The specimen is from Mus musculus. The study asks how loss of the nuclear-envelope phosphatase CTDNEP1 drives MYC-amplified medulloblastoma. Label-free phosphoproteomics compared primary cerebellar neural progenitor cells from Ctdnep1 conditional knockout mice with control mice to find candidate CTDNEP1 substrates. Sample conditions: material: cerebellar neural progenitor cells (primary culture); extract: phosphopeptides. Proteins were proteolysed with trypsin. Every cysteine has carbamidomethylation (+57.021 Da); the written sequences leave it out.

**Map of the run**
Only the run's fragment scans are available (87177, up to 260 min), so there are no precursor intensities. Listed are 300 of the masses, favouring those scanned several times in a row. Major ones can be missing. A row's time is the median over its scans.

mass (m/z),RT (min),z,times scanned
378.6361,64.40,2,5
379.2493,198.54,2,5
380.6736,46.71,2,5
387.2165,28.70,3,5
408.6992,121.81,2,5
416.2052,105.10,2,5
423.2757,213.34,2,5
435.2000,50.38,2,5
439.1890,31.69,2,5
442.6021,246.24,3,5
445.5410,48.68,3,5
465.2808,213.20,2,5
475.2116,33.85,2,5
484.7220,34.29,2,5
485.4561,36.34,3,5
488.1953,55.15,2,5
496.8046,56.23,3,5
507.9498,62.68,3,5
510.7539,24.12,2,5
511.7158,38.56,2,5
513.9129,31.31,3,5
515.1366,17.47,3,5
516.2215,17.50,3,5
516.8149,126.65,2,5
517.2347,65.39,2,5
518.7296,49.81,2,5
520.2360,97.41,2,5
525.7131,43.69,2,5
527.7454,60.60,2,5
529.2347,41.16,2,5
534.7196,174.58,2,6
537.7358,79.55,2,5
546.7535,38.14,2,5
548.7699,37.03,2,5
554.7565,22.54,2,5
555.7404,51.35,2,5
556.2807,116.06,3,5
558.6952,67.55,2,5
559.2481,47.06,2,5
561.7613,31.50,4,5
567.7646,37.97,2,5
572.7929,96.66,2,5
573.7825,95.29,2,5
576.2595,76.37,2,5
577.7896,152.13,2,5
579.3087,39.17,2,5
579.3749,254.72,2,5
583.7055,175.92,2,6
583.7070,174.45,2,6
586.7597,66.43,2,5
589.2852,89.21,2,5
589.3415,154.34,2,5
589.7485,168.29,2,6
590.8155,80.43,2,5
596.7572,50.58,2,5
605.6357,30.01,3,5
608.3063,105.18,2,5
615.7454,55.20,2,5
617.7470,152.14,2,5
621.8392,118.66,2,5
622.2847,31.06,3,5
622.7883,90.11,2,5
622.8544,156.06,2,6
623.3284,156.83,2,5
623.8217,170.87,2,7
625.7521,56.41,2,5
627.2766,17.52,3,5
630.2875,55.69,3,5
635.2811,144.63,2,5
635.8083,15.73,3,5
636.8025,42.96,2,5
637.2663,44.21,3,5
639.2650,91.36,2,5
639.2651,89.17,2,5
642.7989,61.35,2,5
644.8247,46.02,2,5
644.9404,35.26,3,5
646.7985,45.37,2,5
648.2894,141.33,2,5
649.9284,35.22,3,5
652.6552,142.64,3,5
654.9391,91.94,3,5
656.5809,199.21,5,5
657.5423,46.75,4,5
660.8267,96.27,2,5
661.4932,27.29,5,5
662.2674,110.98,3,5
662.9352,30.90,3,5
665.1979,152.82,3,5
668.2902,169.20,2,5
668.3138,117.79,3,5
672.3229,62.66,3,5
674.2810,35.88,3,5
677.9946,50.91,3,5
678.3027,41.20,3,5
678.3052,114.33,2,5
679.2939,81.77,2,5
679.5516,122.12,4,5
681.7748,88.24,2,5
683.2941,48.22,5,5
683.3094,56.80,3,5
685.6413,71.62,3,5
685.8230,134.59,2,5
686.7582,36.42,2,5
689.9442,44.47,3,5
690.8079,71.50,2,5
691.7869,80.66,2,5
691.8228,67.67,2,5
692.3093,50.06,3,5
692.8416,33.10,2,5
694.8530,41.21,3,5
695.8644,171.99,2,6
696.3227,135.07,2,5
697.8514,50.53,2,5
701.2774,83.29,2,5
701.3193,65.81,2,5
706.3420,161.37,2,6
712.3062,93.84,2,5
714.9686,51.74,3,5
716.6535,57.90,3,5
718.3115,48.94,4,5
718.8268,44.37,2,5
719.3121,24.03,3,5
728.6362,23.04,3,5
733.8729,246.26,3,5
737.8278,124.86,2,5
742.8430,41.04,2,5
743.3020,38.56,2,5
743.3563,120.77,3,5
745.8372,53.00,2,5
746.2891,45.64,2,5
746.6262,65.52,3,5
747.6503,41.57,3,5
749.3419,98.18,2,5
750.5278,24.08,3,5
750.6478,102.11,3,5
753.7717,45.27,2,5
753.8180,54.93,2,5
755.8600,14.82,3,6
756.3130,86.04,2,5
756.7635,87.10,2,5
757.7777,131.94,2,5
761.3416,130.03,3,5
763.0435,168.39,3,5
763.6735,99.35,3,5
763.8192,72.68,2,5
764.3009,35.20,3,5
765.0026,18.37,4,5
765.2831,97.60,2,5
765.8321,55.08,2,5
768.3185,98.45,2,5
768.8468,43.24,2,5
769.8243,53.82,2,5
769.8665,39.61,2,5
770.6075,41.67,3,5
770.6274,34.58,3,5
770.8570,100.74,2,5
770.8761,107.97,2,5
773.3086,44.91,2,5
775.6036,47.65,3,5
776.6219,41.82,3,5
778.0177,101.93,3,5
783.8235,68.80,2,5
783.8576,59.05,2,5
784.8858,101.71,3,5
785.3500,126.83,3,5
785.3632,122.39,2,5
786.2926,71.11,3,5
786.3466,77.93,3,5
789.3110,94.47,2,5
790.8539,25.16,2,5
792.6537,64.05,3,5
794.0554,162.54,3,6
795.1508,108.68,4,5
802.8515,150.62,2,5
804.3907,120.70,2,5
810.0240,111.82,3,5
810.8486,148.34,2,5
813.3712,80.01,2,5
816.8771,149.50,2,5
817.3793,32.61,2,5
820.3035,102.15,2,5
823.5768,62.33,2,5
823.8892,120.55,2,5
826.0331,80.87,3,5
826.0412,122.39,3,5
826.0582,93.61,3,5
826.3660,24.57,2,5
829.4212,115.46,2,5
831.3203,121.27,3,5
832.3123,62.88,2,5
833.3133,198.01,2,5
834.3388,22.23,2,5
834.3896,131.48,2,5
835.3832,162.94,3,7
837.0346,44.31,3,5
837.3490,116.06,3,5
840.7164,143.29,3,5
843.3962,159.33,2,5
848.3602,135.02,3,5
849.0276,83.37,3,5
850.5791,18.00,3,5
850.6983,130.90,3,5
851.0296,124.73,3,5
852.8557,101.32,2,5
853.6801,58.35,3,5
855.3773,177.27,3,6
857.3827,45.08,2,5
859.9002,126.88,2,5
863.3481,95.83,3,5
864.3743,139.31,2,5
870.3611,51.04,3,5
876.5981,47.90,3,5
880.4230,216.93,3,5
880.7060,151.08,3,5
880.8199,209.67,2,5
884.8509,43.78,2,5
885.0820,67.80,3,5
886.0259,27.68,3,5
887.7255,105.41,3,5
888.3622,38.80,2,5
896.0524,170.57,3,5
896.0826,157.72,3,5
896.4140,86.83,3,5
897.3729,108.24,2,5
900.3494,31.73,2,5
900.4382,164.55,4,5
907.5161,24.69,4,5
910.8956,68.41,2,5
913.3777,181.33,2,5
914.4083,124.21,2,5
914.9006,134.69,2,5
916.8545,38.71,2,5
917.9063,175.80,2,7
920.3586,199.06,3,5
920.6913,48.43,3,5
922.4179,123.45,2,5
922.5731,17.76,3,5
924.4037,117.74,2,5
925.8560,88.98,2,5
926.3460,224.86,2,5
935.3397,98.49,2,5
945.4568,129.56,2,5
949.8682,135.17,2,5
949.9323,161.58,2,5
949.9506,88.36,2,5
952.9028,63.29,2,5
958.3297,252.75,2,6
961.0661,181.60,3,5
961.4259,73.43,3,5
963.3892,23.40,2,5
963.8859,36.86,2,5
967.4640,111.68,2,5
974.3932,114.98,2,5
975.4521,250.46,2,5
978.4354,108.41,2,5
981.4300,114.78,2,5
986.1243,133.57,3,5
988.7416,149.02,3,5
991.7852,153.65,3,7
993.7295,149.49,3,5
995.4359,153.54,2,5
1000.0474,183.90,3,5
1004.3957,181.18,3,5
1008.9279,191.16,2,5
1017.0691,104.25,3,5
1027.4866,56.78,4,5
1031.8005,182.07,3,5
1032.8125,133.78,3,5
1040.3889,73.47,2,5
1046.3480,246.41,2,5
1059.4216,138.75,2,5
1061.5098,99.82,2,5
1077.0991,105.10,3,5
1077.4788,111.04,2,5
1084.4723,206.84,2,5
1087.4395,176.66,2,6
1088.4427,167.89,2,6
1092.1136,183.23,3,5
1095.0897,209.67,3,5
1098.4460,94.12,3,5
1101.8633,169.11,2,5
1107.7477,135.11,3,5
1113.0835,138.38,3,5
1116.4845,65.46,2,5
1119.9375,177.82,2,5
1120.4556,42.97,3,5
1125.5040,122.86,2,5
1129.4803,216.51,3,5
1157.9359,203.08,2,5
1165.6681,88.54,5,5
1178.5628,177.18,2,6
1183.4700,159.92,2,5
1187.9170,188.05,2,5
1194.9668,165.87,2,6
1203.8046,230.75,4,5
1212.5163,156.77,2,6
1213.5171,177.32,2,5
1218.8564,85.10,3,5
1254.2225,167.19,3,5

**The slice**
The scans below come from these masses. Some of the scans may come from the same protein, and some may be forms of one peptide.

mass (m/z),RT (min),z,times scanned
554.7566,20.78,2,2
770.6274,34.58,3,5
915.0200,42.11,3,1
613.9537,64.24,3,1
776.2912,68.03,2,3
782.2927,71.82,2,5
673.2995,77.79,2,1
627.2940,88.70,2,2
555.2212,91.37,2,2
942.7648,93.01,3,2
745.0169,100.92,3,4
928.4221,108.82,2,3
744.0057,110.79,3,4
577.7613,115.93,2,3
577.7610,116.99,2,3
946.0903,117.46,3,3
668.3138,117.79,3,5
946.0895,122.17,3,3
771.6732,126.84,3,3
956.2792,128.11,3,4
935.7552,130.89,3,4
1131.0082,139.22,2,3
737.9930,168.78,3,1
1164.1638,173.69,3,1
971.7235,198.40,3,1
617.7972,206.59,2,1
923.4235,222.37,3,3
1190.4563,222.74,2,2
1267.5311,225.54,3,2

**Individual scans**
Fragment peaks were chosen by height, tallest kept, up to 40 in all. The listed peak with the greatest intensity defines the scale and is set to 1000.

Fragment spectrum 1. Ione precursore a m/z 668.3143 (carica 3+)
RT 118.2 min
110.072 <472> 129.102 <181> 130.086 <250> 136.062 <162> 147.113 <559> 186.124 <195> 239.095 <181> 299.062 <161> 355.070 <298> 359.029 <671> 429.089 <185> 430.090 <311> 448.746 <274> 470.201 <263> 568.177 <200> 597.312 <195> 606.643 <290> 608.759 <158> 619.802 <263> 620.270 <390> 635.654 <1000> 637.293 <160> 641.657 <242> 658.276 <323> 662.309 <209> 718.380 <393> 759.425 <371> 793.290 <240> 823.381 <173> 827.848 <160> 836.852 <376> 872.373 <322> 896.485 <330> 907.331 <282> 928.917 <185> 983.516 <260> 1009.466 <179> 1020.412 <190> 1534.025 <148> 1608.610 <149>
Peaks accounted for: 110.072 = immonium H, 129.102 = y1-H2O, 130.086 = y1-NH3, 147.113 = y1, 448.746 = y8++, 470.201 = b4-H3PO4, 568.177 = b4, 597.312 = y11-NH3++, 635.654 = precursor-H3PO4+++, 658.276 = b11++, 662.309 = precursor-H2O+++, 718.380 = y13++, 759.425 = y7, 793.290 = b6, 823.381 = b15-H3PO4++, 827.848 = b14-H2O++, 836.852 = b14++, 872.373 = b15++, 896.485 = y8, 907.331 = b7, 928.917 = b16++, 983.516 = y9, 1009.466 = b9-H3PO4, 1020.412 = b8
Proposed peptide: DERS(+79.97)PQNLSHAVEEALK
Est. probability: 99%
Other possibilities: nothing close
Source protein: Symplekin (Sympk, Q80X82)

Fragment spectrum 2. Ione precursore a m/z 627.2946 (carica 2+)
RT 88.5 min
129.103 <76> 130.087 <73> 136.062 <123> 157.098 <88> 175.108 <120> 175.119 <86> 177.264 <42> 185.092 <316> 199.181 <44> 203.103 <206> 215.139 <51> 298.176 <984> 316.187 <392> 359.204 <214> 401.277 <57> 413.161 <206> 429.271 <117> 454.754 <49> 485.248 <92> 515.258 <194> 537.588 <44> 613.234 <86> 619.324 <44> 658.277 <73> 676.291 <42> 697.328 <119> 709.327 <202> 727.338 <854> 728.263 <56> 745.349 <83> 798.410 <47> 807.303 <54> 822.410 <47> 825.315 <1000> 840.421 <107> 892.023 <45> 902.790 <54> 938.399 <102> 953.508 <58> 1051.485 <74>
Peaks accounted for: 175.108 = a2, 175.119 = y1, 185.092 = b2-H2O, 203.103 = b2, 215.139 = int(TL), 298.176 = b3-H2O, 316.187 = b3, 359.204 = y3, 401.277 = a4, 413.161 = y7++, 429.271 = b4, 515.258 = y5-H3PO4, 613.234 = y5, 727.338 = y7-H3PO4, 728.263 = y6, 807.303 = y7-H2O, 825.315 = y7, 840.421 = y8-H3PO4, 938.399 = y8, 953.508 = y9-H3PO4, 1051.485 = y9
Proposed peptide: TTLLPDSS(+79.97)PSR
Est. probability: 80%
Other possibilities: TTLLPDS(+79.97)SPSR (confidence 20%)
Too few site-determining ions to place the modification firmly.
Source protein: NHS-like protein 1 (Nhsl1, Q8CAF4)

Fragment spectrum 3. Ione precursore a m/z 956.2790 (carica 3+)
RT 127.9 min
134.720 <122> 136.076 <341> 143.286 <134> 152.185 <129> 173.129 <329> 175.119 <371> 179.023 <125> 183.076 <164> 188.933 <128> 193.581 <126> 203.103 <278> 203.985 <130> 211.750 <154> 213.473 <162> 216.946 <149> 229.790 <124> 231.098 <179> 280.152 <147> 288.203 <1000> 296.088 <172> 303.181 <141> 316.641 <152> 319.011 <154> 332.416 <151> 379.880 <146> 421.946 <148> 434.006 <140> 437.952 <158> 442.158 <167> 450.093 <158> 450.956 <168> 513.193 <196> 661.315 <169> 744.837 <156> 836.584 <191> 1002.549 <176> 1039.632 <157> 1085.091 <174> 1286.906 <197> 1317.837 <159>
Peaks accounted for: no assignments
Proposed peptide: none found

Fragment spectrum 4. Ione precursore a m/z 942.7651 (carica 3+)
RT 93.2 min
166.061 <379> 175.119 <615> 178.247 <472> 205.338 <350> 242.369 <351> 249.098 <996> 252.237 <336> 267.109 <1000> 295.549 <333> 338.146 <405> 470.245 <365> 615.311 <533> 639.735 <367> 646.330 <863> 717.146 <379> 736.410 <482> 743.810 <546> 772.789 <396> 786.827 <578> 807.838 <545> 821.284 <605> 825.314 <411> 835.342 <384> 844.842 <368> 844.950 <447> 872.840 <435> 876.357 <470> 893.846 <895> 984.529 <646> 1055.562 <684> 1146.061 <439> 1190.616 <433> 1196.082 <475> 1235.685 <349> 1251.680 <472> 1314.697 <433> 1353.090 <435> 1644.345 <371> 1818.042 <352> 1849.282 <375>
Peaks accounted for: 175.119 = y1, 249.098 = b2-H2O, 267.109 = b2, 338.146 = b3, 646.330 = y5, 844.950 = y16-H3PO4++, 984.529 = y9, 1055.562 = y10, 1251.680 = y12
Proposed peptide: EHATVEDEERDPS(+79.97)PVAGPALPPNYR
Est. probability: 85%
Other possibilities: nothing close
Source protein: GPALPP motifs-containing protein 1 (Gpalpp1, Q69ZC8)

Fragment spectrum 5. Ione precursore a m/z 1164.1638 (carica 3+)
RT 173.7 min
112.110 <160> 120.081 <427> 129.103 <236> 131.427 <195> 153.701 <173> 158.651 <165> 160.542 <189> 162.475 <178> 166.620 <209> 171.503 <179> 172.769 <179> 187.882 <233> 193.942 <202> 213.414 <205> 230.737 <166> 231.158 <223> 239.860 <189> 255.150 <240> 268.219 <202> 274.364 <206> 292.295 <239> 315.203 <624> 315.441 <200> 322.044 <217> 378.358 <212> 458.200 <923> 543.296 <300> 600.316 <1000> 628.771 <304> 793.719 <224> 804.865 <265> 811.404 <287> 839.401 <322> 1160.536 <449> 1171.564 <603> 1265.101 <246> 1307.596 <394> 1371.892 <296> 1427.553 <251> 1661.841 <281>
Peaks accounted for: 120.081 = immonium F, 129.103 = y1-H2O, 315.203 = y3, 458.200 = b4, 543.296 = y5, 600.316 = y6, 811.404 = a8, 839.401 = b8, 1160.536 = b11, 1171.564 = y11, 1307.596 = b12
Proposed peptide: GREDPGQVSSFFNSEEAES(+79.97)GEDEDIVGPMPAK
Est. probability: 65%
Other possibilities: GREDPGQVSSFFNS(+79.97)EEAESGEDEDIVGPMPAK (confidence 25%)
Too few site-determining ions to place the modification firmly.
Source protein: GPALPP motifs-containing protein 1 (Gpalpp1, Q69ZC8)

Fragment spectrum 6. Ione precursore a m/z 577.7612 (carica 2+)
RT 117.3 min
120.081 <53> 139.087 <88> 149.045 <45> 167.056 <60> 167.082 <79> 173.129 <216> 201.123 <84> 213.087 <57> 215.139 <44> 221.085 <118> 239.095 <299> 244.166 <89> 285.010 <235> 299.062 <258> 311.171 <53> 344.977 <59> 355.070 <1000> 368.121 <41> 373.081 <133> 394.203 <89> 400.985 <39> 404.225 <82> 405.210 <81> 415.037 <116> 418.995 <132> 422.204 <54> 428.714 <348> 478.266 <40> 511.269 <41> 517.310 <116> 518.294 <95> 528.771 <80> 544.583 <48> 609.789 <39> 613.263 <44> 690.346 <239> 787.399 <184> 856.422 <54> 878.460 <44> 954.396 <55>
Peaks accounted for: 173.129 = a2, 201.123 = b2, 368.121 = b3, 394.203 = y6++, 428.714 = y7-H3PO4++, 528.771 = precursor-H3PO4++, 690.346 = y5, 787.399 = y6, 856.422 = y7-H3PO4, 954.396 = y7
Proposed peptide: SLS(+79.97)PCRAQR
Est. probability: 90%
Other possibilities: nothing close
Source protein: Keratin 78 (Krt78, E9Q0F0) (or a close relative), a common contaminant

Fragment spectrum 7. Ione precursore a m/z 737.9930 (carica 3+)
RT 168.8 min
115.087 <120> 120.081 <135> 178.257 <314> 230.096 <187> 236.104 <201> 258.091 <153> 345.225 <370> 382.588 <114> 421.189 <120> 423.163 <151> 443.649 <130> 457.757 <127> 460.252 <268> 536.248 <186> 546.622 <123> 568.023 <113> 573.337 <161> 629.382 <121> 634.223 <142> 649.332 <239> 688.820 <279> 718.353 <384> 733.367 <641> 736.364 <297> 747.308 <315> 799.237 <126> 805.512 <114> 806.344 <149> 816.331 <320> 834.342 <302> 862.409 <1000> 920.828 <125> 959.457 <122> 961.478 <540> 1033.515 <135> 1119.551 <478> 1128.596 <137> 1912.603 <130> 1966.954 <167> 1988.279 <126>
Peaks accounted for: 230.096 = int(PC-CO), 258.091 = int(PC), 345.225 = y3, 423.163 = b4-H3PO4, 460.252 = y4, 536.248 = b5-H3PO4, 573.337 = y5, 634.223 = b5, 649.332 = b6-H3PO4, 688.820 = y12++, 733.367 = y6, 736.364 = b7-H3PO4, 747.308 = b6, 806.344 = a7, 816.331 = b7-H2O, 834.342 = b7, 862.409 = y7, 961.478 = y8, 1119.551 = y10
Proposed peptide: S(+79.97)HESLLSPCSAVECLDLGR with an M+2 precursor
Est. probability: 65%
Other possibilities: SHES(+79.97)LLSPCSAVECLDLGR with an M+2 precursor (confidence 30%)
Too few site-determining ions to place the modification firmly.
Source protein: RAS protein activator like 2 (Rasal2, E9PW37)

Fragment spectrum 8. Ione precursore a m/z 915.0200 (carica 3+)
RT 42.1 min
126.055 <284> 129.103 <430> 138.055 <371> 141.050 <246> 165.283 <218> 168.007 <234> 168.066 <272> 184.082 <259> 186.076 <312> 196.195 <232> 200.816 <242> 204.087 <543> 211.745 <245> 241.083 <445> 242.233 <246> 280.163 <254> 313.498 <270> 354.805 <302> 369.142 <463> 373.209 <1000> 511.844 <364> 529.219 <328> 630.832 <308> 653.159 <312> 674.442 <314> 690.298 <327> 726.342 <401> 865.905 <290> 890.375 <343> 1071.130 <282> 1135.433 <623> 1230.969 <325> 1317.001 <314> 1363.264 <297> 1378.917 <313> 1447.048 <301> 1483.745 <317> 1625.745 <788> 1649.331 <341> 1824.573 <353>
Peaks accounted for: 129.103 = y1-H2O, 241.083 = b2-H2O, 369.142 = b3-H2O, 373.209 = y3, 690.298 = y6, 890.375 = y8, 1135.433 = y21++
Proposed peptide: EEQSGPVDEKGNDS(+79.97)DGEAESDDPEK
Est. probability: 60%
Other possibilities: nothing close
Source protein: Vacuolar protein sorting-associated protein 4B (Vps4b, P46467), if the peptide is right

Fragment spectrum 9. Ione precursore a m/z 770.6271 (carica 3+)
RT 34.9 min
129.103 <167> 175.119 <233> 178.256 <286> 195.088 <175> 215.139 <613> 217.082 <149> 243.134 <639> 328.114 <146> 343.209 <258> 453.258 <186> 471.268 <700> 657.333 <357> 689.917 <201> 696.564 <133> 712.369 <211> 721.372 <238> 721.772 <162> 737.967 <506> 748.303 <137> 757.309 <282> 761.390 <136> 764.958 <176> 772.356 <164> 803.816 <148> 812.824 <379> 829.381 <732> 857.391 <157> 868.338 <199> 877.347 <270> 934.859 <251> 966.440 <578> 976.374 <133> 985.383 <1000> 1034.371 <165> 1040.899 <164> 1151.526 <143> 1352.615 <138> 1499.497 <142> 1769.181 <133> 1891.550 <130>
Peaks accounted for: 175.119 = y1, 195.088 = int(HG), 215.139 = a2, 217.082 = int(TD), 243.134 = b2, 343.209 = y3, 453.258 = y4-H2O, 471.268 = y4, 657.333 = y6, 689.917 = y18+++, 737.967 = precursor-H3PO4+++, 748.303 = y14-H3PO4++, 764.958 = precursor-NH3+++, 772.356 = y7, 812.824 = y15-H3PO4++, 829.381 = y8, 877.347 = y16-H3PO4++, 934.859 = y17-H3PO4++, 966.440 = y9, 985.383 = y18-H3PO4++, 1034.371 = y18++, 1151.526 = y11
Proposed peptide: IETDEES(+79.97)CDNAHGDADQPAR
Est. probability: 99%
Other possibilities: nothing close
Source protein: Remodeling and spacing factor 1 (Rsf1, E9PWW9)

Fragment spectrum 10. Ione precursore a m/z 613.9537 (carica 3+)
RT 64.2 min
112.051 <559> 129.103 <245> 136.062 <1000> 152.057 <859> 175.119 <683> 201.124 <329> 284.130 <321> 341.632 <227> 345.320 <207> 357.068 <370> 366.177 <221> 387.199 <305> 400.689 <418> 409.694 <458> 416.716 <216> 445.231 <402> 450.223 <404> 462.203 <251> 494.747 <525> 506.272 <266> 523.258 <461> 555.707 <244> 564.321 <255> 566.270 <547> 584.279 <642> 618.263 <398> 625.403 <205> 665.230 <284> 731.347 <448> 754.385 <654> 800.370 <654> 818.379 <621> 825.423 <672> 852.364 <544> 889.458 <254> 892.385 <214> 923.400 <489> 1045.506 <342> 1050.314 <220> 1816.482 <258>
Peaks accounted for: 175.119 = y1, 201.124 = a2, 341.632 = y5++, 366.177 = b3, 387.199 = y3, 400.689 = b7-H2O++, 409.694 = b7++, 450.223 = b8-H2O++, 462.203 = y8++, 494.747 = b9++, 523.258 = b10++, 584.279 = y5-H3PO4, 618.263 = b5, 665.230 = y5-NH3, 731.347 = b6, 754.385 = y7-H3PO4, 800.370 = b7-H2O, 818.379 = b7, 825.423 = y8-H3PO4, 852.364 = y7, 923.400 = y8, 1045.506 = b10
Proposed peptide: VEHHDLSVAGLQS(+79.97)PDR
Est. probability: 99%
Other possibilities: nothing close
Source protein: Rho guanine nucleotide exchange factor 12 (Arhgef12, Q8R4H2)

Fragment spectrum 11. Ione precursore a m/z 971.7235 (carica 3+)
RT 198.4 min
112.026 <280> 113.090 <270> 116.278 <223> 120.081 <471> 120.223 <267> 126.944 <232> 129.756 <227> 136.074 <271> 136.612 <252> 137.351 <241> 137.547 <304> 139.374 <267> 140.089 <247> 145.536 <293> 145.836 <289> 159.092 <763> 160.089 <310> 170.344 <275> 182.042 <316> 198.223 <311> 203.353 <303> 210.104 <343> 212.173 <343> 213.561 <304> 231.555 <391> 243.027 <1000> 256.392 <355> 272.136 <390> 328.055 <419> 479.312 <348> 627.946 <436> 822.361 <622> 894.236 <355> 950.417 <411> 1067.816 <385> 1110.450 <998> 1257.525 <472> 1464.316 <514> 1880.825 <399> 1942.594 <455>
Peaks accounted for: 120.081 = immonium F, 159.092 = immonium W, 272.136 = y2-NH3, 822.361 = y7, 950.417 = y8, 1110.450 = y9, 1257.525 = y10
Proposed peptide: TSAFS(+79.97)PPGSCTPAEWFCQTDTSENR
Est. probability: 40%
Other possibilities: TS(+79.97)AFSPPGSCTPAEWFCQTDTSENR (confidence 10%); TSAFSPPGSCT(+79.97)PAEWFCQTDTSENR (confidence 5%)
Too few site-determining ions to place the modification firmly.
Source protein: A kinase anchor protein 11 (Akap11, E9Q777), if the peptide is right

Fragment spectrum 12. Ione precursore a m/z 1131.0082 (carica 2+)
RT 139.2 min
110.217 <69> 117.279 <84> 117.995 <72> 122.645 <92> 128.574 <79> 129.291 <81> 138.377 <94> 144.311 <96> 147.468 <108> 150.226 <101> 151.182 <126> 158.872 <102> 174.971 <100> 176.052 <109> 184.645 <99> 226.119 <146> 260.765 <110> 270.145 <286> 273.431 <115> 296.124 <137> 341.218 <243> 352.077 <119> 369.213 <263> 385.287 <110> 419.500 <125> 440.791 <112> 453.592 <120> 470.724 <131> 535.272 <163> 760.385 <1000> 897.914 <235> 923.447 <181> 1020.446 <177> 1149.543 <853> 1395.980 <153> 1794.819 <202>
Peaks accounted for: 226.119 = int(PQ), 270.145 = b3-H3PO4, 369.213 = b4-H3PO4, 535.272 = y5, 760.385 = y7, 897.914 = y16++, 923.447 = y8, 1149.543 = y10, 1794.819 = y16
Proposed peptide: TVS(+79.97)VPSEGQFPEYPQEGTTK
Est. probability: 60%
Other possibilities: T(+79.97)VSVPSEGQFPEYPQEGTTK (confidence 30%)
Too few site-determining ions to place the modification firmly.
Source protein: RAS protein activator like 2 (Rasal2, E9PW37)

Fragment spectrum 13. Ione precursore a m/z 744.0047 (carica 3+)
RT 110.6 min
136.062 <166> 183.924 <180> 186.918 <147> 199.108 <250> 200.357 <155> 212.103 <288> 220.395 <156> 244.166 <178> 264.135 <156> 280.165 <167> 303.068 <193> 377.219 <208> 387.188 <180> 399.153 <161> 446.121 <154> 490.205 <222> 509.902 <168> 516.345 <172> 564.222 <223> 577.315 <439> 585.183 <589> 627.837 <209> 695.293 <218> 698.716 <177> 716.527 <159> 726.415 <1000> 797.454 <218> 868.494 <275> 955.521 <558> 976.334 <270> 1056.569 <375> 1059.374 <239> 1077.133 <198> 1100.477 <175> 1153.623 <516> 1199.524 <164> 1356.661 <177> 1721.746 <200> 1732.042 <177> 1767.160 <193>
Peaks accounted for: 199.108 = int(TP), 212.103 = int(PN), 244.166 = y2, 387.188 = int(TPTS), 490.205 = b9-H3PO4++, 577.315 = y12++, 585.183 = b5-H3PO4, 627.837 = y13++, 726.415 = y7, 797.454 = y8, 868.494 = y9, 955.521 = y10, 976.334 = b8, 1056.569 = y11, 1059.374 = b9-H2O, 1153.623 = y12
Proposed peptide: NHS(+79.97)PS(+79.97)PPVTPTSAAPNLASPK
Est. probability: 90%
Other possibilities: nothing close
Source protein: NHS-like protein 1 (Nhsl1, Q8CAF4)

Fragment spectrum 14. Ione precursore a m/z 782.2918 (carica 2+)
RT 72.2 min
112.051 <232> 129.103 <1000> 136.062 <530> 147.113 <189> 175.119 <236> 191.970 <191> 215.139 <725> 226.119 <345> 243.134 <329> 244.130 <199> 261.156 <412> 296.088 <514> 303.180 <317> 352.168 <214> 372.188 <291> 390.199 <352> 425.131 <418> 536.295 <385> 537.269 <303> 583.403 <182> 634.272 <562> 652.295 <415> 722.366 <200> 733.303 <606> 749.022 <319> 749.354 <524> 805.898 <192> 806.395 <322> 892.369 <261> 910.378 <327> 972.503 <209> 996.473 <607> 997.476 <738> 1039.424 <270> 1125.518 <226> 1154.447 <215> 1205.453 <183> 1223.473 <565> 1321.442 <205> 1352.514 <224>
Peaks accounted for: 129.103 = y1-H2O, 147.113 = y1, 215.139 = a2, 243.134 = b2, 244.130 = y2-NH3, 261.156 = y2, 372.188 = y3-H2O, 390.199 = y3, 537.269 = y4, 652.295 = y5, 733.303 = precursor-H3PO4++, 892.369 = y7-H2O, 910.378 = y7, 1039.424 = y8, 1154.447 = y9, 1205.453 = b10-H3PO4, 1223.473 = y10-H3PO4, 1321.442 = y10, 1352.514 = y11-H3PO4
Proposed peptide: IES(+79.97)DEEEDFENK
Est. probability: 99%
Other possibilities: nothing close
Source protein: Remodeling and spacing factor 1 (Rsf1, E9PWW9)

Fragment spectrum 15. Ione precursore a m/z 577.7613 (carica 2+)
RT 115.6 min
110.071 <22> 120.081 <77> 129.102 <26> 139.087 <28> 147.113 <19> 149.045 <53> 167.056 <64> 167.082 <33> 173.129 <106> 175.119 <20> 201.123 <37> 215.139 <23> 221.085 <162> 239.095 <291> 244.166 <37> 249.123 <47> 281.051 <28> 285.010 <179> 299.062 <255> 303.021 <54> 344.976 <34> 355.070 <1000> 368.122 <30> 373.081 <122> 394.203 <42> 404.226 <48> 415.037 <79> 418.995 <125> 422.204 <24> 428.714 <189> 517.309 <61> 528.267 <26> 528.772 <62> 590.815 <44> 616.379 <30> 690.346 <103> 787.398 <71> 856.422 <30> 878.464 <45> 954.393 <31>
Same precursor as scan 6, but 2 min earlier. The peaks in common include that scan's b2, b3, y5, y6, y6++ and y7.
Peaks accounted for: 173.129 = a2, 175.119 = y1, 201.123 = b2, 368.122 = b3, 394.203 = y6++, 428.714 = y7-H3PO4++, 528.772 = precursor-H3PO4++, 690.346 = y5, 787.398 = y6, 856.422 = y7-H3PO4, 954.393 = y7
Proposed peptide: SLS(+79.97)PCRAQR
Est. probability: 99%
Other possibilities: nothing close
Source protein: Keratin 78 (Krt78, E9Q0F0) (or a close relative), a common contaminant

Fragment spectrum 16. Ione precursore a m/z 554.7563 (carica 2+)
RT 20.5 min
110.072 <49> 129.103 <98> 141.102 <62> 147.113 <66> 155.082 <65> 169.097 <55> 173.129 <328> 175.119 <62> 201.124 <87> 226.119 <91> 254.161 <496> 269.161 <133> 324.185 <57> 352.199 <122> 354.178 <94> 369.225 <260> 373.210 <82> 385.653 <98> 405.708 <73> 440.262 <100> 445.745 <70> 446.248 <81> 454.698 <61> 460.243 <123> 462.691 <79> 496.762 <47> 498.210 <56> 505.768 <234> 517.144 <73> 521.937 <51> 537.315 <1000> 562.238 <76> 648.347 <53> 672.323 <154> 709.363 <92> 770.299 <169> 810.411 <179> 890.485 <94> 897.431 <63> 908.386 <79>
Peaks accounted for: 110.072 = immonium H, 129.103 = y1-H2O, 147.113 = y1, 173.129 = a2, 201.124 = b2, 405.708 = y7-H3PO4++, 454.698 = y7++, 505.768 = precursor-H3PO4++, 709.363 = y6-H3PO4, 810.411 = y7-H3PO4, 908.386 = y7
Proposed peptide: SLTNS(+79.97)HLEK
Est. probability: 85%
Other possibilities: SLT(+79.97)NSHLEK (confidence 5%)
Too few site-determining ions to place the modification firmly.
Source protein: Sodium-coupled neutral amino acid symporter 1 (Slc38a1, Q8K2P7)

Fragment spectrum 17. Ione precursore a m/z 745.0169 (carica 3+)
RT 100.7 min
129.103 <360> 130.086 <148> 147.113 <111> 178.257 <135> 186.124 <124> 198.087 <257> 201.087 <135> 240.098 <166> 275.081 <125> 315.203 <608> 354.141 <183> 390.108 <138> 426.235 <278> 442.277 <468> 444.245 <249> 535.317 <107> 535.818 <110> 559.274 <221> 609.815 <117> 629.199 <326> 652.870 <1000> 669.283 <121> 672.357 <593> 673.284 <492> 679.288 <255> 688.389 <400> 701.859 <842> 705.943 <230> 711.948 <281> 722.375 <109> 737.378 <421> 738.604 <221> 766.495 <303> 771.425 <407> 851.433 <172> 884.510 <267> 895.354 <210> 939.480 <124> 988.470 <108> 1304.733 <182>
Peaks accounted for: 240.098 = b2-H2O, 275.081 = int(NC), 354.141 = b3-H2O, 390.108 = int(NCD), 442.277 = y4, 609.815 = y11++, 629.199 = b5-H2O, 652.870 = y13-H3PO4++, 688.389 = y14-H3PO4++, 701.859 = y13++, 737.378 = y14++, 766.495 = y7, 851.433 = y16++, 939.480 = y18-H3PO4++, 988.470 = y18++, 1304.733 = y13-H3PO4
Proposed peptide: EQNCDLAPSGEVS(+79.97)PVKPLGR
Est. probability: 90%
Other possibilities: nothing close
Source protein: Microprocessor complex subunit DGCR8 (Dgcr8, Q9EQM6)

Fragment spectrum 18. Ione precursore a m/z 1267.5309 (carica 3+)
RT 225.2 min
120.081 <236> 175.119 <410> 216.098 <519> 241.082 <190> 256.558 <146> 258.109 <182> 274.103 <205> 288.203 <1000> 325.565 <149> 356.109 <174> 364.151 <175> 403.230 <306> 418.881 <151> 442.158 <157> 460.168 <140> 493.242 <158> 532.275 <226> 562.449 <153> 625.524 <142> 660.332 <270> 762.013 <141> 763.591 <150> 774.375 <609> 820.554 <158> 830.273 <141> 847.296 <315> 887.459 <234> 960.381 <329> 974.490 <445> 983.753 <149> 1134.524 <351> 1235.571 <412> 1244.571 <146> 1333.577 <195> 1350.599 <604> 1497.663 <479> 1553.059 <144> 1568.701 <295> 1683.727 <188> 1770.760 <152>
Peaks accounted for: 120.081 = immonium F, 175.119 = y1, 216.098 = b2, 258.109 = int(QE), 274.103 = int(SDA), 288.203 = y2, 364.151 = int(SEF), 403.230 = y3, 442.158 = b4-H2O, 460.168 = b4, 532.275 = y4, 660.332 = y5, 774.375 = y6, 830.273 = b7-NH3, 847.296 = b7, 887.459 = y7, 960.381 = b8, 974.490 = y8, 1134.524 = y9, 1235.571 = y10, 1333.577 = y11-NH3, 1350.599 = y11, 1497.663 = y12, 1568.701 = y13, 1683.727 = y14, 1770.760 = y15
Proposed peptide: SQEDEEEISTS(+79.97)PGVSEFVSDAFDTCSLNQEDLR
Est. probability: 70%
Other possibilities: SQEDEEEISTSPGVS(+79.97)EFVSDAFDTCSLNQEDLR (confidence 10%); SQEDEEEIST(+79.97)SPGVSEFVSDAFDTCSLNQEDLR (confidence 10%); SQEDEEEIS(+79.97)TSPGVSEFVSDAFDTCSLNQEDLR (confidence 10%)
Too few site-determining ions to place the modification firmly.
Source protein: Synapse-associated protein 1 (Syap1, Q9D5V6)

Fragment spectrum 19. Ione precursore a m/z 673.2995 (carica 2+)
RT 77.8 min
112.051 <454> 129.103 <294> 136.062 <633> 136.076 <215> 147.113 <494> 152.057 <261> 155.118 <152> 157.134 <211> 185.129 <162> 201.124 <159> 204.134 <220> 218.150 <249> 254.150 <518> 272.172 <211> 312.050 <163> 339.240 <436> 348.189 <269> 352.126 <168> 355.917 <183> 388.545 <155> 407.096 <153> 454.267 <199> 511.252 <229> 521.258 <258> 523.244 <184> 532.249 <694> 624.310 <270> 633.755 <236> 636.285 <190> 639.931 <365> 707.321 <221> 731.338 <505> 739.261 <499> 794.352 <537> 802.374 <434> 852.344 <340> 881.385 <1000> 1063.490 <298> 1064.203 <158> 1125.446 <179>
Peaks accounted for: 129.103 = y1-H2O, 147.113 = y1, 157.134 = a2, 185.129 = b2, 201.124 = y2-NH3, 218.150 = y2, 254.150 = b3-H3PO4, 352.126 = b3, 454.267 = b5-H3PO4, 521.258 = y5, 532.249 = y11-H3PO4++, 624.310 = precursor-H3PO4++, 636.285 = y6, 707.321 = y7, 794.352 = y8, 881.385 = y9, 1063.490 = y11-H3PO4
Proposed peptide: ALS(+79.97)LSSADSTDAK
Est. probability: 99%
Other possibilities: nothing close
Source protein: Proline-rich coiled-coil 2B (Prrc2b, F8WHT3)

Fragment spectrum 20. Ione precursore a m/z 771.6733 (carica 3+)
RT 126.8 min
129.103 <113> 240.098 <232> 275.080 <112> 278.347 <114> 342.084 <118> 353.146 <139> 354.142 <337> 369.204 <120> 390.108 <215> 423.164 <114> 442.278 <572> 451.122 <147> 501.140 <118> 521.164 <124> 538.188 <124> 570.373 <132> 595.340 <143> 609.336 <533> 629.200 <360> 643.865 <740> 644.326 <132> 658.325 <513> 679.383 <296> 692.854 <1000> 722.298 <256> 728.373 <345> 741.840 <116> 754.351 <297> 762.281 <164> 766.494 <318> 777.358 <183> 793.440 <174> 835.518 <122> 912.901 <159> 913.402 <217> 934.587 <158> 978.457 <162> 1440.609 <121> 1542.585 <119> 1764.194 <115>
Relative to scan 17, this peptide measures about 79.97 Da heavier. Recurring here: scan 17's y4 and y7. Shifted by that mass, divided by the ion's charge: scan 17's y13++ to 741.840, y14++ to 777.358.
Peaks accounted for: 240.098 = b2-H2O, 275.080 = int(NC), 354.142 = b3-H2O, 390.108 = int(NCD), 442.278 = y4, 451.122 = int(PS(+79.97)GE), 570.373 = y5, 629.200 = b5-H2O, 644.326 = y12-H3PO4++, 692.854 = y13-H3PO4++, 728.373 = y14-H3PO4++, 741.840 = y13++, 766.494 = y7, 777.358 = y14++, 835.518 = y8-H3PO4, 934.587 = y9-H3PO4
Proposed peptide: EQNCDLAPS(+79.97)GEVS(+79.97)PVKPLGR
Est. probability: 90%
Other possibilities: nothing close
Source protein: Microprocessor complex subunit DGCR8 (Dgcr8, Q9EQM6)

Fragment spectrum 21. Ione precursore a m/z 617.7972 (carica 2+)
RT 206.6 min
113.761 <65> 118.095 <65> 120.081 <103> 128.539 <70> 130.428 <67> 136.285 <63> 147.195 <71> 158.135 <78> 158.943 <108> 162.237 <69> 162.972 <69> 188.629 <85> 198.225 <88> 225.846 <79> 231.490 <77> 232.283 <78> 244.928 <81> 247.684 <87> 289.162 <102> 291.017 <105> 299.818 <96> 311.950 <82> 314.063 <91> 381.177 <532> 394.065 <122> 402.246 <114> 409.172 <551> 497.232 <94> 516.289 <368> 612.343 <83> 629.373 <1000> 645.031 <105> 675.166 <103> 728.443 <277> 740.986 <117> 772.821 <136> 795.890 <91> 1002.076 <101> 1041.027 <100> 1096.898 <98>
Peaks accounted for: 289.162 = y2, 394.065 = b3, 402.246 = y3, 409.172 = b4-H3PO4, 516.289 = y4, 612.343 = y5-NH3, 629.373 = y5, 728.443 = y6
Proposed peptide: (-17.03)-QDS(+79.97)LVINLNR
Est. probability: 99%
Other possibilities: nothing close
Source protein: FACT complex subunit SPT16 (Supt16h, Q920B9)

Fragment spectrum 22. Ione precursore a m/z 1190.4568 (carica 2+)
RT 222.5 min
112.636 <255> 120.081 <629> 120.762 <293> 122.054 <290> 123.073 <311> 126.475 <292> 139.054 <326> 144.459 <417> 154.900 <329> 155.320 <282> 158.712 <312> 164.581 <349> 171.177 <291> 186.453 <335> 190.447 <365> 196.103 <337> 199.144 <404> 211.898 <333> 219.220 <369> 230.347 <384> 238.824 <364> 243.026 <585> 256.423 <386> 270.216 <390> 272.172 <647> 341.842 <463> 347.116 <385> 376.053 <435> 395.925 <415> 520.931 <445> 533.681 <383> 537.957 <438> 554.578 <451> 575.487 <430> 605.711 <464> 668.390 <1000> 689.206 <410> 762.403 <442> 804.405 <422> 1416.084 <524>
Peaks accounted for: 120.081 = immonium F, 272.172 = y2, 668.390 = y5
Proposed peptide: GGSS(+79.97)PSQS(+79.97)PCSDFEEPWLPR
Est. probability: 20%
Other possibilities: GGSSPSQS(+79.97)PCS(+79.97)DFEEPWLPR (confidence 20%); GGSSPS(+79.97)QS(+79.97)PCSDFEEPWLPR (confidence 5%); GGS(+79.97)SPSQS(+79.97)PCSDFEEPWLPR (confidence 5%)
Too few site-determining ions to place the modification firmly.
Source protein: NHS-like protein 1 (Nhsl1, Q8CAF4), if the peptide is right

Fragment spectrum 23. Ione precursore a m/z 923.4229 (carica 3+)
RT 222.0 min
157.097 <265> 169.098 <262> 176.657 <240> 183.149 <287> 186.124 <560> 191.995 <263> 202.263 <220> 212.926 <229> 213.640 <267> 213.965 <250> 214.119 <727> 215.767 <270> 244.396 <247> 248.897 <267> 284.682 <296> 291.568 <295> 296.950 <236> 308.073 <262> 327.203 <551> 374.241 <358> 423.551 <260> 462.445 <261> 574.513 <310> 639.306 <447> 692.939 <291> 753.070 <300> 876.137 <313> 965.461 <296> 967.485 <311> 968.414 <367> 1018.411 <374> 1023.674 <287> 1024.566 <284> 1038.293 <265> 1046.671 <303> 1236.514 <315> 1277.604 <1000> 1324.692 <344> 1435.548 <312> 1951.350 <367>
Peaks accounted for: 186.124 = a2, 214.119 = b2, 327.203 = b3, 639.306 = y11++, 965.461 = y8, 1277.604 = y11
Proposed peptide: NVIPDT(+79.97)PPST(+79.97)PLVPSQTSSEWDIK
Est. probability: 30%
Other possibilities: NVIPDT(+79.97)PPS(+79.97)TPLVPSQTSSEWDIK (confidence 15%); NVIPDTPPS(+79.97)T(+79.97)PLVPSQTSSEWDIK (confidence 10%)
Too few site-determining ions to place the modification firmly.
Source protein: A kinase anchor protein 11 (Akap11, E9Q777), if the peptide is right

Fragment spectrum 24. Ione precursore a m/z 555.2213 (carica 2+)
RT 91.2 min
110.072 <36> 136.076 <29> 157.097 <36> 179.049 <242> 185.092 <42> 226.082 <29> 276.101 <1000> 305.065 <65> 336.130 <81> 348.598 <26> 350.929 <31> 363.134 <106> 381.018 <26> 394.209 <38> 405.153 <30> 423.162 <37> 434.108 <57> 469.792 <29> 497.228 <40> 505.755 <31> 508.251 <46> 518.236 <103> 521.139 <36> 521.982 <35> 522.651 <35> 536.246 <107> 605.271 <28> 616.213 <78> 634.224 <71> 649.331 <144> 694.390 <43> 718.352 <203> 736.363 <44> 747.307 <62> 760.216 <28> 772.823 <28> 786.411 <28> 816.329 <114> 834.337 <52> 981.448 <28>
Peaks accounted for: 110.072 = immonium H, 157.097 = int(SP-CO), 179.049 = y1, 185.092 = int(SP), 276.101 = y2, 305.065 = b2, 336.130 = b3-H3PO4, 363.134 = y3, 423.162 = b4-H3PO4, 434.108 = b3, 521.139 = b4, 536.246 = b5-H3PO4, 616.213 = b5-H2O, 634.224 = b5, 649.331 = b6-H3PO4, 736.363 = b7-H3PO4, 747.307 = b6, 816.329 = b7-H2O, 834.337 = b7
Proposed peptide: S(+79.97)HESLLSPC
Est. probability: 99%
Other possibilities: nothing close
Source protein: RAS protein activator like 2 (Rasal2, E9PW37)

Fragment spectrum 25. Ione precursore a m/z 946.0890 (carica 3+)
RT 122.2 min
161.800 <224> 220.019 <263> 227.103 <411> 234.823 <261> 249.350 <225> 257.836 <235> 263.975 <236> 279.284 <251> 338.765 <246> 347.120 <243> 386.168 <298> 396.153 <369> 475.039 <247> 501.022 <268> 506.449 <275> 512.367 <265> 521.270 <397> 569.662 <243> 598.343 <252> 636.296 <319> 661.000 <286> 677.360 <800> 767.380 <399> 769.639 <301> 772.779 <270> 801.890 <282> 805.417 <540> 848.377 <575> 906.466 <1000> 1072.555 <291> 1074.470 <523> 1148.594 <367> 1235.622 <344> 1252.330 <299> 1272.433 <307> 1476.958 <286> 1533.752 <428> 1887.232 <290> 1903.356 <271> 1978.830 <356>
Peaks accounted for: 386.168 = int(PSNS), 677.360 = y6, 767.380 = y14++, 801.890 = y15-H3PO4++, 805.417 = y7, 906.466 = y8, 1148.594 = y10, 1235.622 = y11, 1533.752 = y14
Proposed peptide: SQSSEGVSSLSSS(+79.97)PSNSLETQSQSLSR
Est. probability: 35%
Other possibilities: S(+79.97)QSSEGVSSLSSSPSNSLETQSQSLSR (confidence 30%); SQSS(+79.97)EGVSSLSSSPSNSLETQSQSLSR (confidence 10%); SQS(+79.97)SEGVSSLSSSPSNSLETQSQSLSR (confidence 10%)
Too few site-determining ions to place the modification firmly.
Source protein: Ubiquitin conjugation factor E4 B (Ube4b, Q9ES00), if the peptide is right

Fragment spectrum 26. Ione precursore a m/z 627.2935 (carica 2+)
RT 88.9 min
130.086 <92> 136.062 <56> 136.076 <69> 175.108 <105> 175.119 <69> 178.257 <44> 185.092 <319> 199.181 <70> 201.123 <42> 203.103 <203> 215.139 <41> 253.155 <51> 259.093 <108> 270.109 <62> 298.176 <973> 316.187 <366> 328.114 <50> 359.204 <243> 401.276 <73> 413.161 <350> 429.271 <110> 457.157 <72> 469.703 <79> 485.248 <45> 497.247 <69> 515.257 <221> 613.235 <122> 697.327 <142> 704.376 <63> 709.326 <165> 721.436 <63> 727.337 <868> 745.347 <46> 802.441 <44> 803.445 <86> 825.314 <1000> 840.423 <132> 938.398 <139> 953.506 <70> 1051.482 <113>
Peaks accounted for: 175.108 = a2, 175.119 = y1, 185.092 = b2-H2O, 203.103 = b2, 215.139 = int(TL), 298.176 = b3-H2O, 316.187 = b3, 359.204 = y3, 401.276 = a4, 413.161 = y7++, 429.271 = b4, 469.703 = y8++, 515.257 = y5-H3PO4, 613.235 = y5, 727.337 = y7-H3PO4, 825.314 = y7, 840.423 = y8-H3PO4, 938.398 = y8, 953.506 = y9-H3PO4, 1051.482 = y9
Proposed peptide: TTLLPDSS(+79.97)PSR
Est. probability: 75%
Other possibilities: TTLLPDS(+79.97)SPSR (confidence 25%)
Too few site-determining ions to place the modification firmly.
Source protein: NHS-like protein 1 (Nhsl1, Q8CAF4)

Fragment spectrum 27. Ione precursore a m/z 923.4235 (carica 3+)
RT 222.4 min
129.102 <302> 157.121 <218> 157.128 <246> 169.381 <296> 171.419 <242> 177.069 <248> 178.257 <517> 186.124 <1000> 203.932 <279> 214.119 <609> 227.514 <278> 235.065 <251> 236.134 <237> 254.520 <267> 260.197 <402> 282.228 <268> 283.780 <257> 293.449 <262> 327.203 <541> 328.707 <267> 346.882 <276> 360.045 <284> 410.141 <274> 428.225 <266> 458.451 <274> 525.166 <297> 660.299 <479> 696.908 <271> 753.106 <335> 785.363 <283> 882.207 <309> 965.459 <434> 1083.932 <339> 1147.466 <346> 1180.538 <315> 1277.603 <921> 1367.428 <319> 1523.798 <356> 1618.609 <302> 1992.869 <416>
Peaks accounted for: 129.102 = y1-H2O, 186.124 = a2, 214.119 = b2, 260.197 = y2, 327.203 = b3, 965.459 = y8, 1277.603 = y11
Proposed peptide: NVIPDT(+79.97)PPST(+79.97)PLVPSQTSSEWDIK
Est. probability: 50%
Other possibilities: NVIPDT(+79.97)PPS(+79.97)TPLVPSQTSSEWDIK (confidence 20%); NVIPDTPPS(+79.97)T(+79.97)PLVPSQTSSEWDIK (confidence 20%)
Too few site-determining ions to place the modification firmly.
Source protein: A kinase anchor protein 11 (Akap11, E9Q777)

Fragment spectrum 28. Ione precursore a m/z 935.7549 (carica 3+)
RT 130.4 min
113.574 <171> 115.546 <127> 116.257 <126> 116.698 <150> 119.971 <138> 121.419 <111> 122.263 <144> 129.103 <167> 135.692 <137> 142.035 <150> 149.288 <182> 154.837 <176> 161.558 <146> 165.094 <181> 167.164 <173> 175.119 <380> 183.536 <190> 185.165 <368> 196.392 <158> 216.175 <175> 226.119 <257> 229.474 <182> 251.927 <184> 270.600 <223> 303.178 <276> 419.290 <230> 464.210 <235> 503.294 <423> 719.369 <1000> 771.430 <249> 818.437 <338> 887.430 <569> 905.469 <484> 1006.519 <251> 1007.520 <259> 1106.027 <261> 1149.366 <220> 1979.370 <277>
Peaks accounted for: 175.119 = y1, 185.165 = a2, 303.178 = y2, 503.294 = y4, 719.369 = y6, 818.437 = y7, 905.469 = y8, 1006.519 = y9, 1007.520 = y9 13C
Proposed peptide: VLQKPS(+79.97)VFGSDSDDDETSVSESLQR
Est. probability: 45%
Other possibilities: VLQKPSVFGS(+79.97)DSDDDETSVSESLQR (confidence 20%); VLQKPSVFGSDS(+79.97)DDDETSVSESLQR (confidence 20%)
Too few site-determining ions to place the modification firmly.
Source protein: Nuclear speckle splicing regulatory protein 1 (Nsrp1, Q5NCR9)

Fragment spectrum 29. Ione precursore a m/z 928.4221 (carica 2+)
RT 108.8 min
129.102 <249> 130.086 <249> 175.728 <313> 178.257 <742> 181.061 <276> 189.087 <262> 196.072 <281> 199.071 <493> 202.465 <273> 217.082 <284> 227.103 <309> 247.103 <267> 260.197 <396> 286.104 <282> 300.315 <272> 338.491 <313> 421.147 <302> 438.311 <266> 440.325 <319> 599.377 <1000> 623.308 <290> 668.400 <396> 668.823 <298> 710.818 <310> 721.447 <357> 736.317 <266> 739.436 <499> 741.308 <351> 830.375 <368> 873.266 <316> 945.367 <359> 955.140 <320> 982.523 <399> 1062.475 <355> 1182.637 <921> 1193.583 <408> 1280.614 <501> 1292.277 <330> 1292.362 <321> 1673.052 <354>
Peaks accounted for: 129.102 = y1-H2O, 130.086 = y1-NH3, 260.197 = y2, 599.377 = y5, 668.400 = y6-H3PO4, 739.436 = y7-H3PO4, 982.523 = y9-H3PO4, 1062.475 = y9-H2O, 1182.637 = y11-H3PO4, 1193.583 = y10, 1280.614 = y11
Proposed peptide: GSSESQSLENAS(+79.97)PEILK
Est. probability: 90%
Other possibilities: nothing close
Source protein: Remodeling and spacing factor 1 (Rsf1, E9PWW9)

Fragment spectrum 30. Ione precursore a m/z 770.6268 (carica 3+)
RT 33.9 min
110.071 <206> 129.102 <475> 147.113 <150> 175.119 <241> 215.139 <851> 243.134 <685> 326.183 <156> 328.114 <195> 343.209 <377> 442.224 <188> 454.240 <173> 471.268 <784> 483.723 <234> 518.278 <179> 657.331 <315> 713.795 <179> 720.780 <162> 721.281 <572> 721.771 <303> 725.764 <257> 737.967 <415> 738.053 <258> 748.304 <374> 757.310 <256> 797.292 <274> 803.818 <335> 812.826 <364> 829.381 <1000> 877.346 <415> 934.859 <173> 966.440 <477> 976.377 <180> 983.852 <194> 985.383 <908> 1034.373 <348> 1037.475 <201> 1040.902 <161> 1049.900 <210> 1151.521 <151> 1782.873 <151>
The same precursor as scan 9. Recurring here: scan 9's y1, y3, y4, y6, y8, y9, y11 and y18++.
Peaks accounted for: 110.071 = immonium H, 175.119 = y1, 215.139 = a2, 243.134 = b2, 326.183 = y3-NH3, 343.209 = y3, 454.240 = y4-NH3, 471.268 = y4, 483.723 = y9++, 657.331 = y6, 713.795 = y13++, 737.967 = precursor-H3PO4+++, 748.304 = y14-H3PO4++, 797.292 = y14++, 812.826 = y15-H3PO4++, 829.381 = y8, 877.346 = y16-H3PO4++, 934.859 = y17-H3PO4++, 966.440 = y9, 983.852 = y17++, 985.383 = y18-H3PO4++, 1034.373 = y18++, 1037.475 = y10, 1049.900 = y19-H3PO4++, 1151.521 = y11
Proposed peptide: IETDEES(+79.97)CDNAHGDADQPAR
Est. probability: 99%
Other possibilities: nothing close
Source protein: Remodeling and spacing factor 1 (Rsf1, E9PWW9)

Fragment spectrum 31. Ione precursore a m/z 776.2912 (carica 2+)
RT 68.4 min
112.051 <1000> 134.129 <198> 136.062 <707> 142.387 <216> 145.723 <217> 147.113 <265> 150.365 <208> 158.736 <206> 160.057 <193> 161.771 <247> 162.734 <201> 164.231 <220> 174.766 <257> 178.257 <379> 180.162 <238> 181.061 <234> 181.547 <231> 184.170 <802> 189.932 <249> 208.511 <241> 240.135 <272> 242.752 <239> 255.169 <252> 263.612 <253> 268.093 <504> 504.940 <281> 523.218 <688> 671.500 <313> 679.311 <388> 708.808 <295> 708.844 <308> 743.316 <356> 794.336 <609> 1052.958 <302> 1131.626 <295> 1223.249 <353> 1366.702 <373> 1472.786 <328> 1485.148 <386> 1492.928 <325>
Peaks accounted for: 147.113 = y1, 523.218 = y4, 679.311 = y6, 794.336 = y7
Proposed peptide: S(+79.97)QSM(+15.99)DIDGVSCEK
Est. probability: 80%
Other possibilities: SQS(+79.97)M(+15.99)DIDGVSCEK (confidence 10%)
Too few site-determining ions to place the modification firmly.
Source protein: Ubiquitin conjugation factor E4 B (Ube4b, Q9ES00)

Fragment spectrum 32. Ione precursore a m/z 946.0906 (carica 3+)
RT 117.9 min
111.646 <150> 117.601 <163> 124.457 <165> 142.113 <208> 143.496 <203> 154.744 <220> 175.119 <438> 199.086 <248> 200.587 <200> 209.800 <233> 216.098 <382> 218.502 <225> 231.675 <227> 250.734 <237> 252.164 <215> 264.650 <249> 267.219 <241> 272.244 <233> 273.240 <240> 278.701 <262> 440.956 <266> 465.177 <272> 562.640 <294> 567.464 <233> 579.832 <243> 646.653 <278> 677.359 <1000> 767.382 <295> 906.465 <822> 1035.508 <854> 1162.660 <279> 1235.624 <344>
Peaks accounted for: 175.119 = y1, 216.098 = b2, 677.359 = y6, 767.382 = y14++, 906.465 = y8, 1035.508 = y9, 1235.624 = y11
Proposed peptide: SQSSEGVSSLSSS(+79.97)PSNSLETQSQSLSR
Est. probability: 20%
Other possibilities: SQSS(+79.97)EGVSSLSSSPSNSLETQSQSLSR (confidence 15%); SQS(+79.97)SEGVSSLSSSPSNSLETQSQSLSR (confidence 15%); SQSSEGVS(+79.97)SLSSSPSNSLETQSQSLSR (confidence 10%)
Too few site-determining ions to place the modification firmly.
Source protein: Ubiquitin conjugation factor E4 B (Ube4b, Q9ES00), if the peptide is right

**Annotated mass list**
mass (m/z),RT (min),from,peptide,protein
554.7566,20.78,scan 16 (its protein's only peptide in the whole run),SLTNS(+79.97)HLEK (site uncertain),Slc38a1 (rests on one peptide)
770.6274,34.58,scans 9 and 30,IETDEES(+79.97)CDNAHGDADQPAR,Rsf1
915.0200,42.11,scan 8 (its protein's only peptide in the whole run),EEQSGPVDEKGNDS(+79.97)DGEAESDDPEK (uncertain),"Vps4b, if the peptide is right (rests on one peptide)"
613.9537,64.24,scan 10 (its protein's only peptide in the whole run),VEHHDLSVAGLQS(+79.97)PDR,Arhgef12 (rests on one peptide)
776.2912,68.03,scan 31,S(+79.97)QSM(+15.99)DIDGVSCEK (site uncertain),Ube4b
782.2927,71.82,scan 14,IES(+79.97)DEEEDFENK,Rsf1
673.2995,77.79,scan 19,ALS(+79.97)LSSADSTDAK,Prrc2b
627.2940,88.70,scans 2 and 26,TTLLPDSS(+79.97)PSR (site uncertain),Nhsl1
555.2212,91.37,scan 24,S(+79.97)HESLLSPC,Rasal2
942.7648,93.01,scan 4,EHATVEDEERDPS(+79.97)PVAGPALPPNYR,Gpalpp1
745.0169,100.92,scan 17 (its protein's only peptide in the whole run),EQNCDLAPSGEVS(+79.97)PVKPLGR,Dgcr8 (rests on one peptide)
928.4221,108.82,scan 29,GSSESQSLENAS(+79.97)PEILK,Rsf1
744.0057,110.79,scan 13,NHS(+79.97)PS(+79.97)PPVTPTSAAPNLASPK,Nhsl1
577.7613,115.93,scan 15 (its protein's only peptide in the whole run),SLS(+79.97)PCRAQR,"Krt78 (or a close relative), a contaminant (rests on one peptide)"
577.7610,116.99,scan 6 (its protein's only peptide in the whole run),SLS(+79.97)PCRAQR,"Krt78 (or a close relative), a contaminant (rests on one peptide)"
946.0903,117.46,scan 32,SQSSEGVSSLSSS(+79.97)PSNSLETQSQSLSR (only a guess),"Ube4b, if the peptide is right"
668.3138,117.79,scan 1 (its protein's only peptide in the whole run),DERS(+79.97)PQNLSHAVEEALK,Sympk (rests on one peptide)
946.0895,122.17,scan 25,SQSSEGVSSLSSS(+79.97)PSNSLETQSQSLSR (only a guess),"Ube4b, if the peptide is right"
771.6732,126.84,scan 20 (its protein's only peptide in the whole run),EQNCDLAPS(+79.97)GEVS(+79.97)PVKPLGR,Dgcr8 (rests on one peptide)
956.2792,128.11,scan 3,unknown,-
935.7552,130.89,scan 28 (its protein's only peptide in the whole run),VLQKPS(+79.97)VFGSDSDDDETSVSESLQR (site uncertain),Nsrp1 (rests on one peptide)
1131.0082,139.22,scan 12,TVS(+79.97)VPSEGQFPEYPQEGTTK (site uncertain),Rasal2
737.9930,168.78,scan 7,S(+79.97)HESLLSPCSAVECLDLGR with an M+2 precursor (site uncertain),Rasal2
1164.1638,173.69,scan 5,GREDPGQVSSFFNSEEAES(+79.97)GEDEDIVGPMPAK (site uncertain),Gpalpp1
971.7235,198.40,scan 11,TSAFS(+79.97)PPGSCTPAEWFCQTDTSENR (only a guess),"Akap11, if the peptide is right"
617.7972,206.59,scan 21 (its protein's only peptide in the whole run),(-17.03)-QDS(+79.97)LVINLNR,Supt16h (rests on one peptide)
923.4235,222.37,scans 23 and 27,NVIPDT(+79.97)PPST(+79.97)PLVPSQTSSEWDIK (site uncertain),Akap11
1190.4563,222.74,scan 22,GGSS(+79.97)PSQS(+79.97)PCSDFEEPWLPR (only a guess),"Nhsl1, if the peptide is right"
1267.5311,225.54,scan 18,SQEDEEEISTS(+79.97)PGVSEFVSDAFDTCSLNQEDLR (site uncertain),Syap1

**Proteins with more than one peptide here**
- Scans 2, 13 and 26: 2 peptides of NHS-like protein 1 (Nhsl1, Q8CAF4). These scans cover residues 1169-1179 and 1371-1391 of its 1587 residues. Scan 22 may belong here too.
- Scans 4 and 5: 2 peptides of GPALPP motifs-containing protein 1 (Gpalpp1, Q69ZC8). These scans cover residues 16-40 and 128-159 of its 346 residues.
- Scans 7, 12 and 24: 3 peptides of RAS protein activator like 2 (Rasal2, E9PW37). These scans cover residues 131-150 and 236-254 of its 1286 residues.
- Scans 9, 14, 29 and 30: 3 peptides of Remodeling and spacing factor 1 (Rsf1, E9PWW9). These scans cover residues 657-673, 1306-1325 and 1345-1356 of its 1441 residues.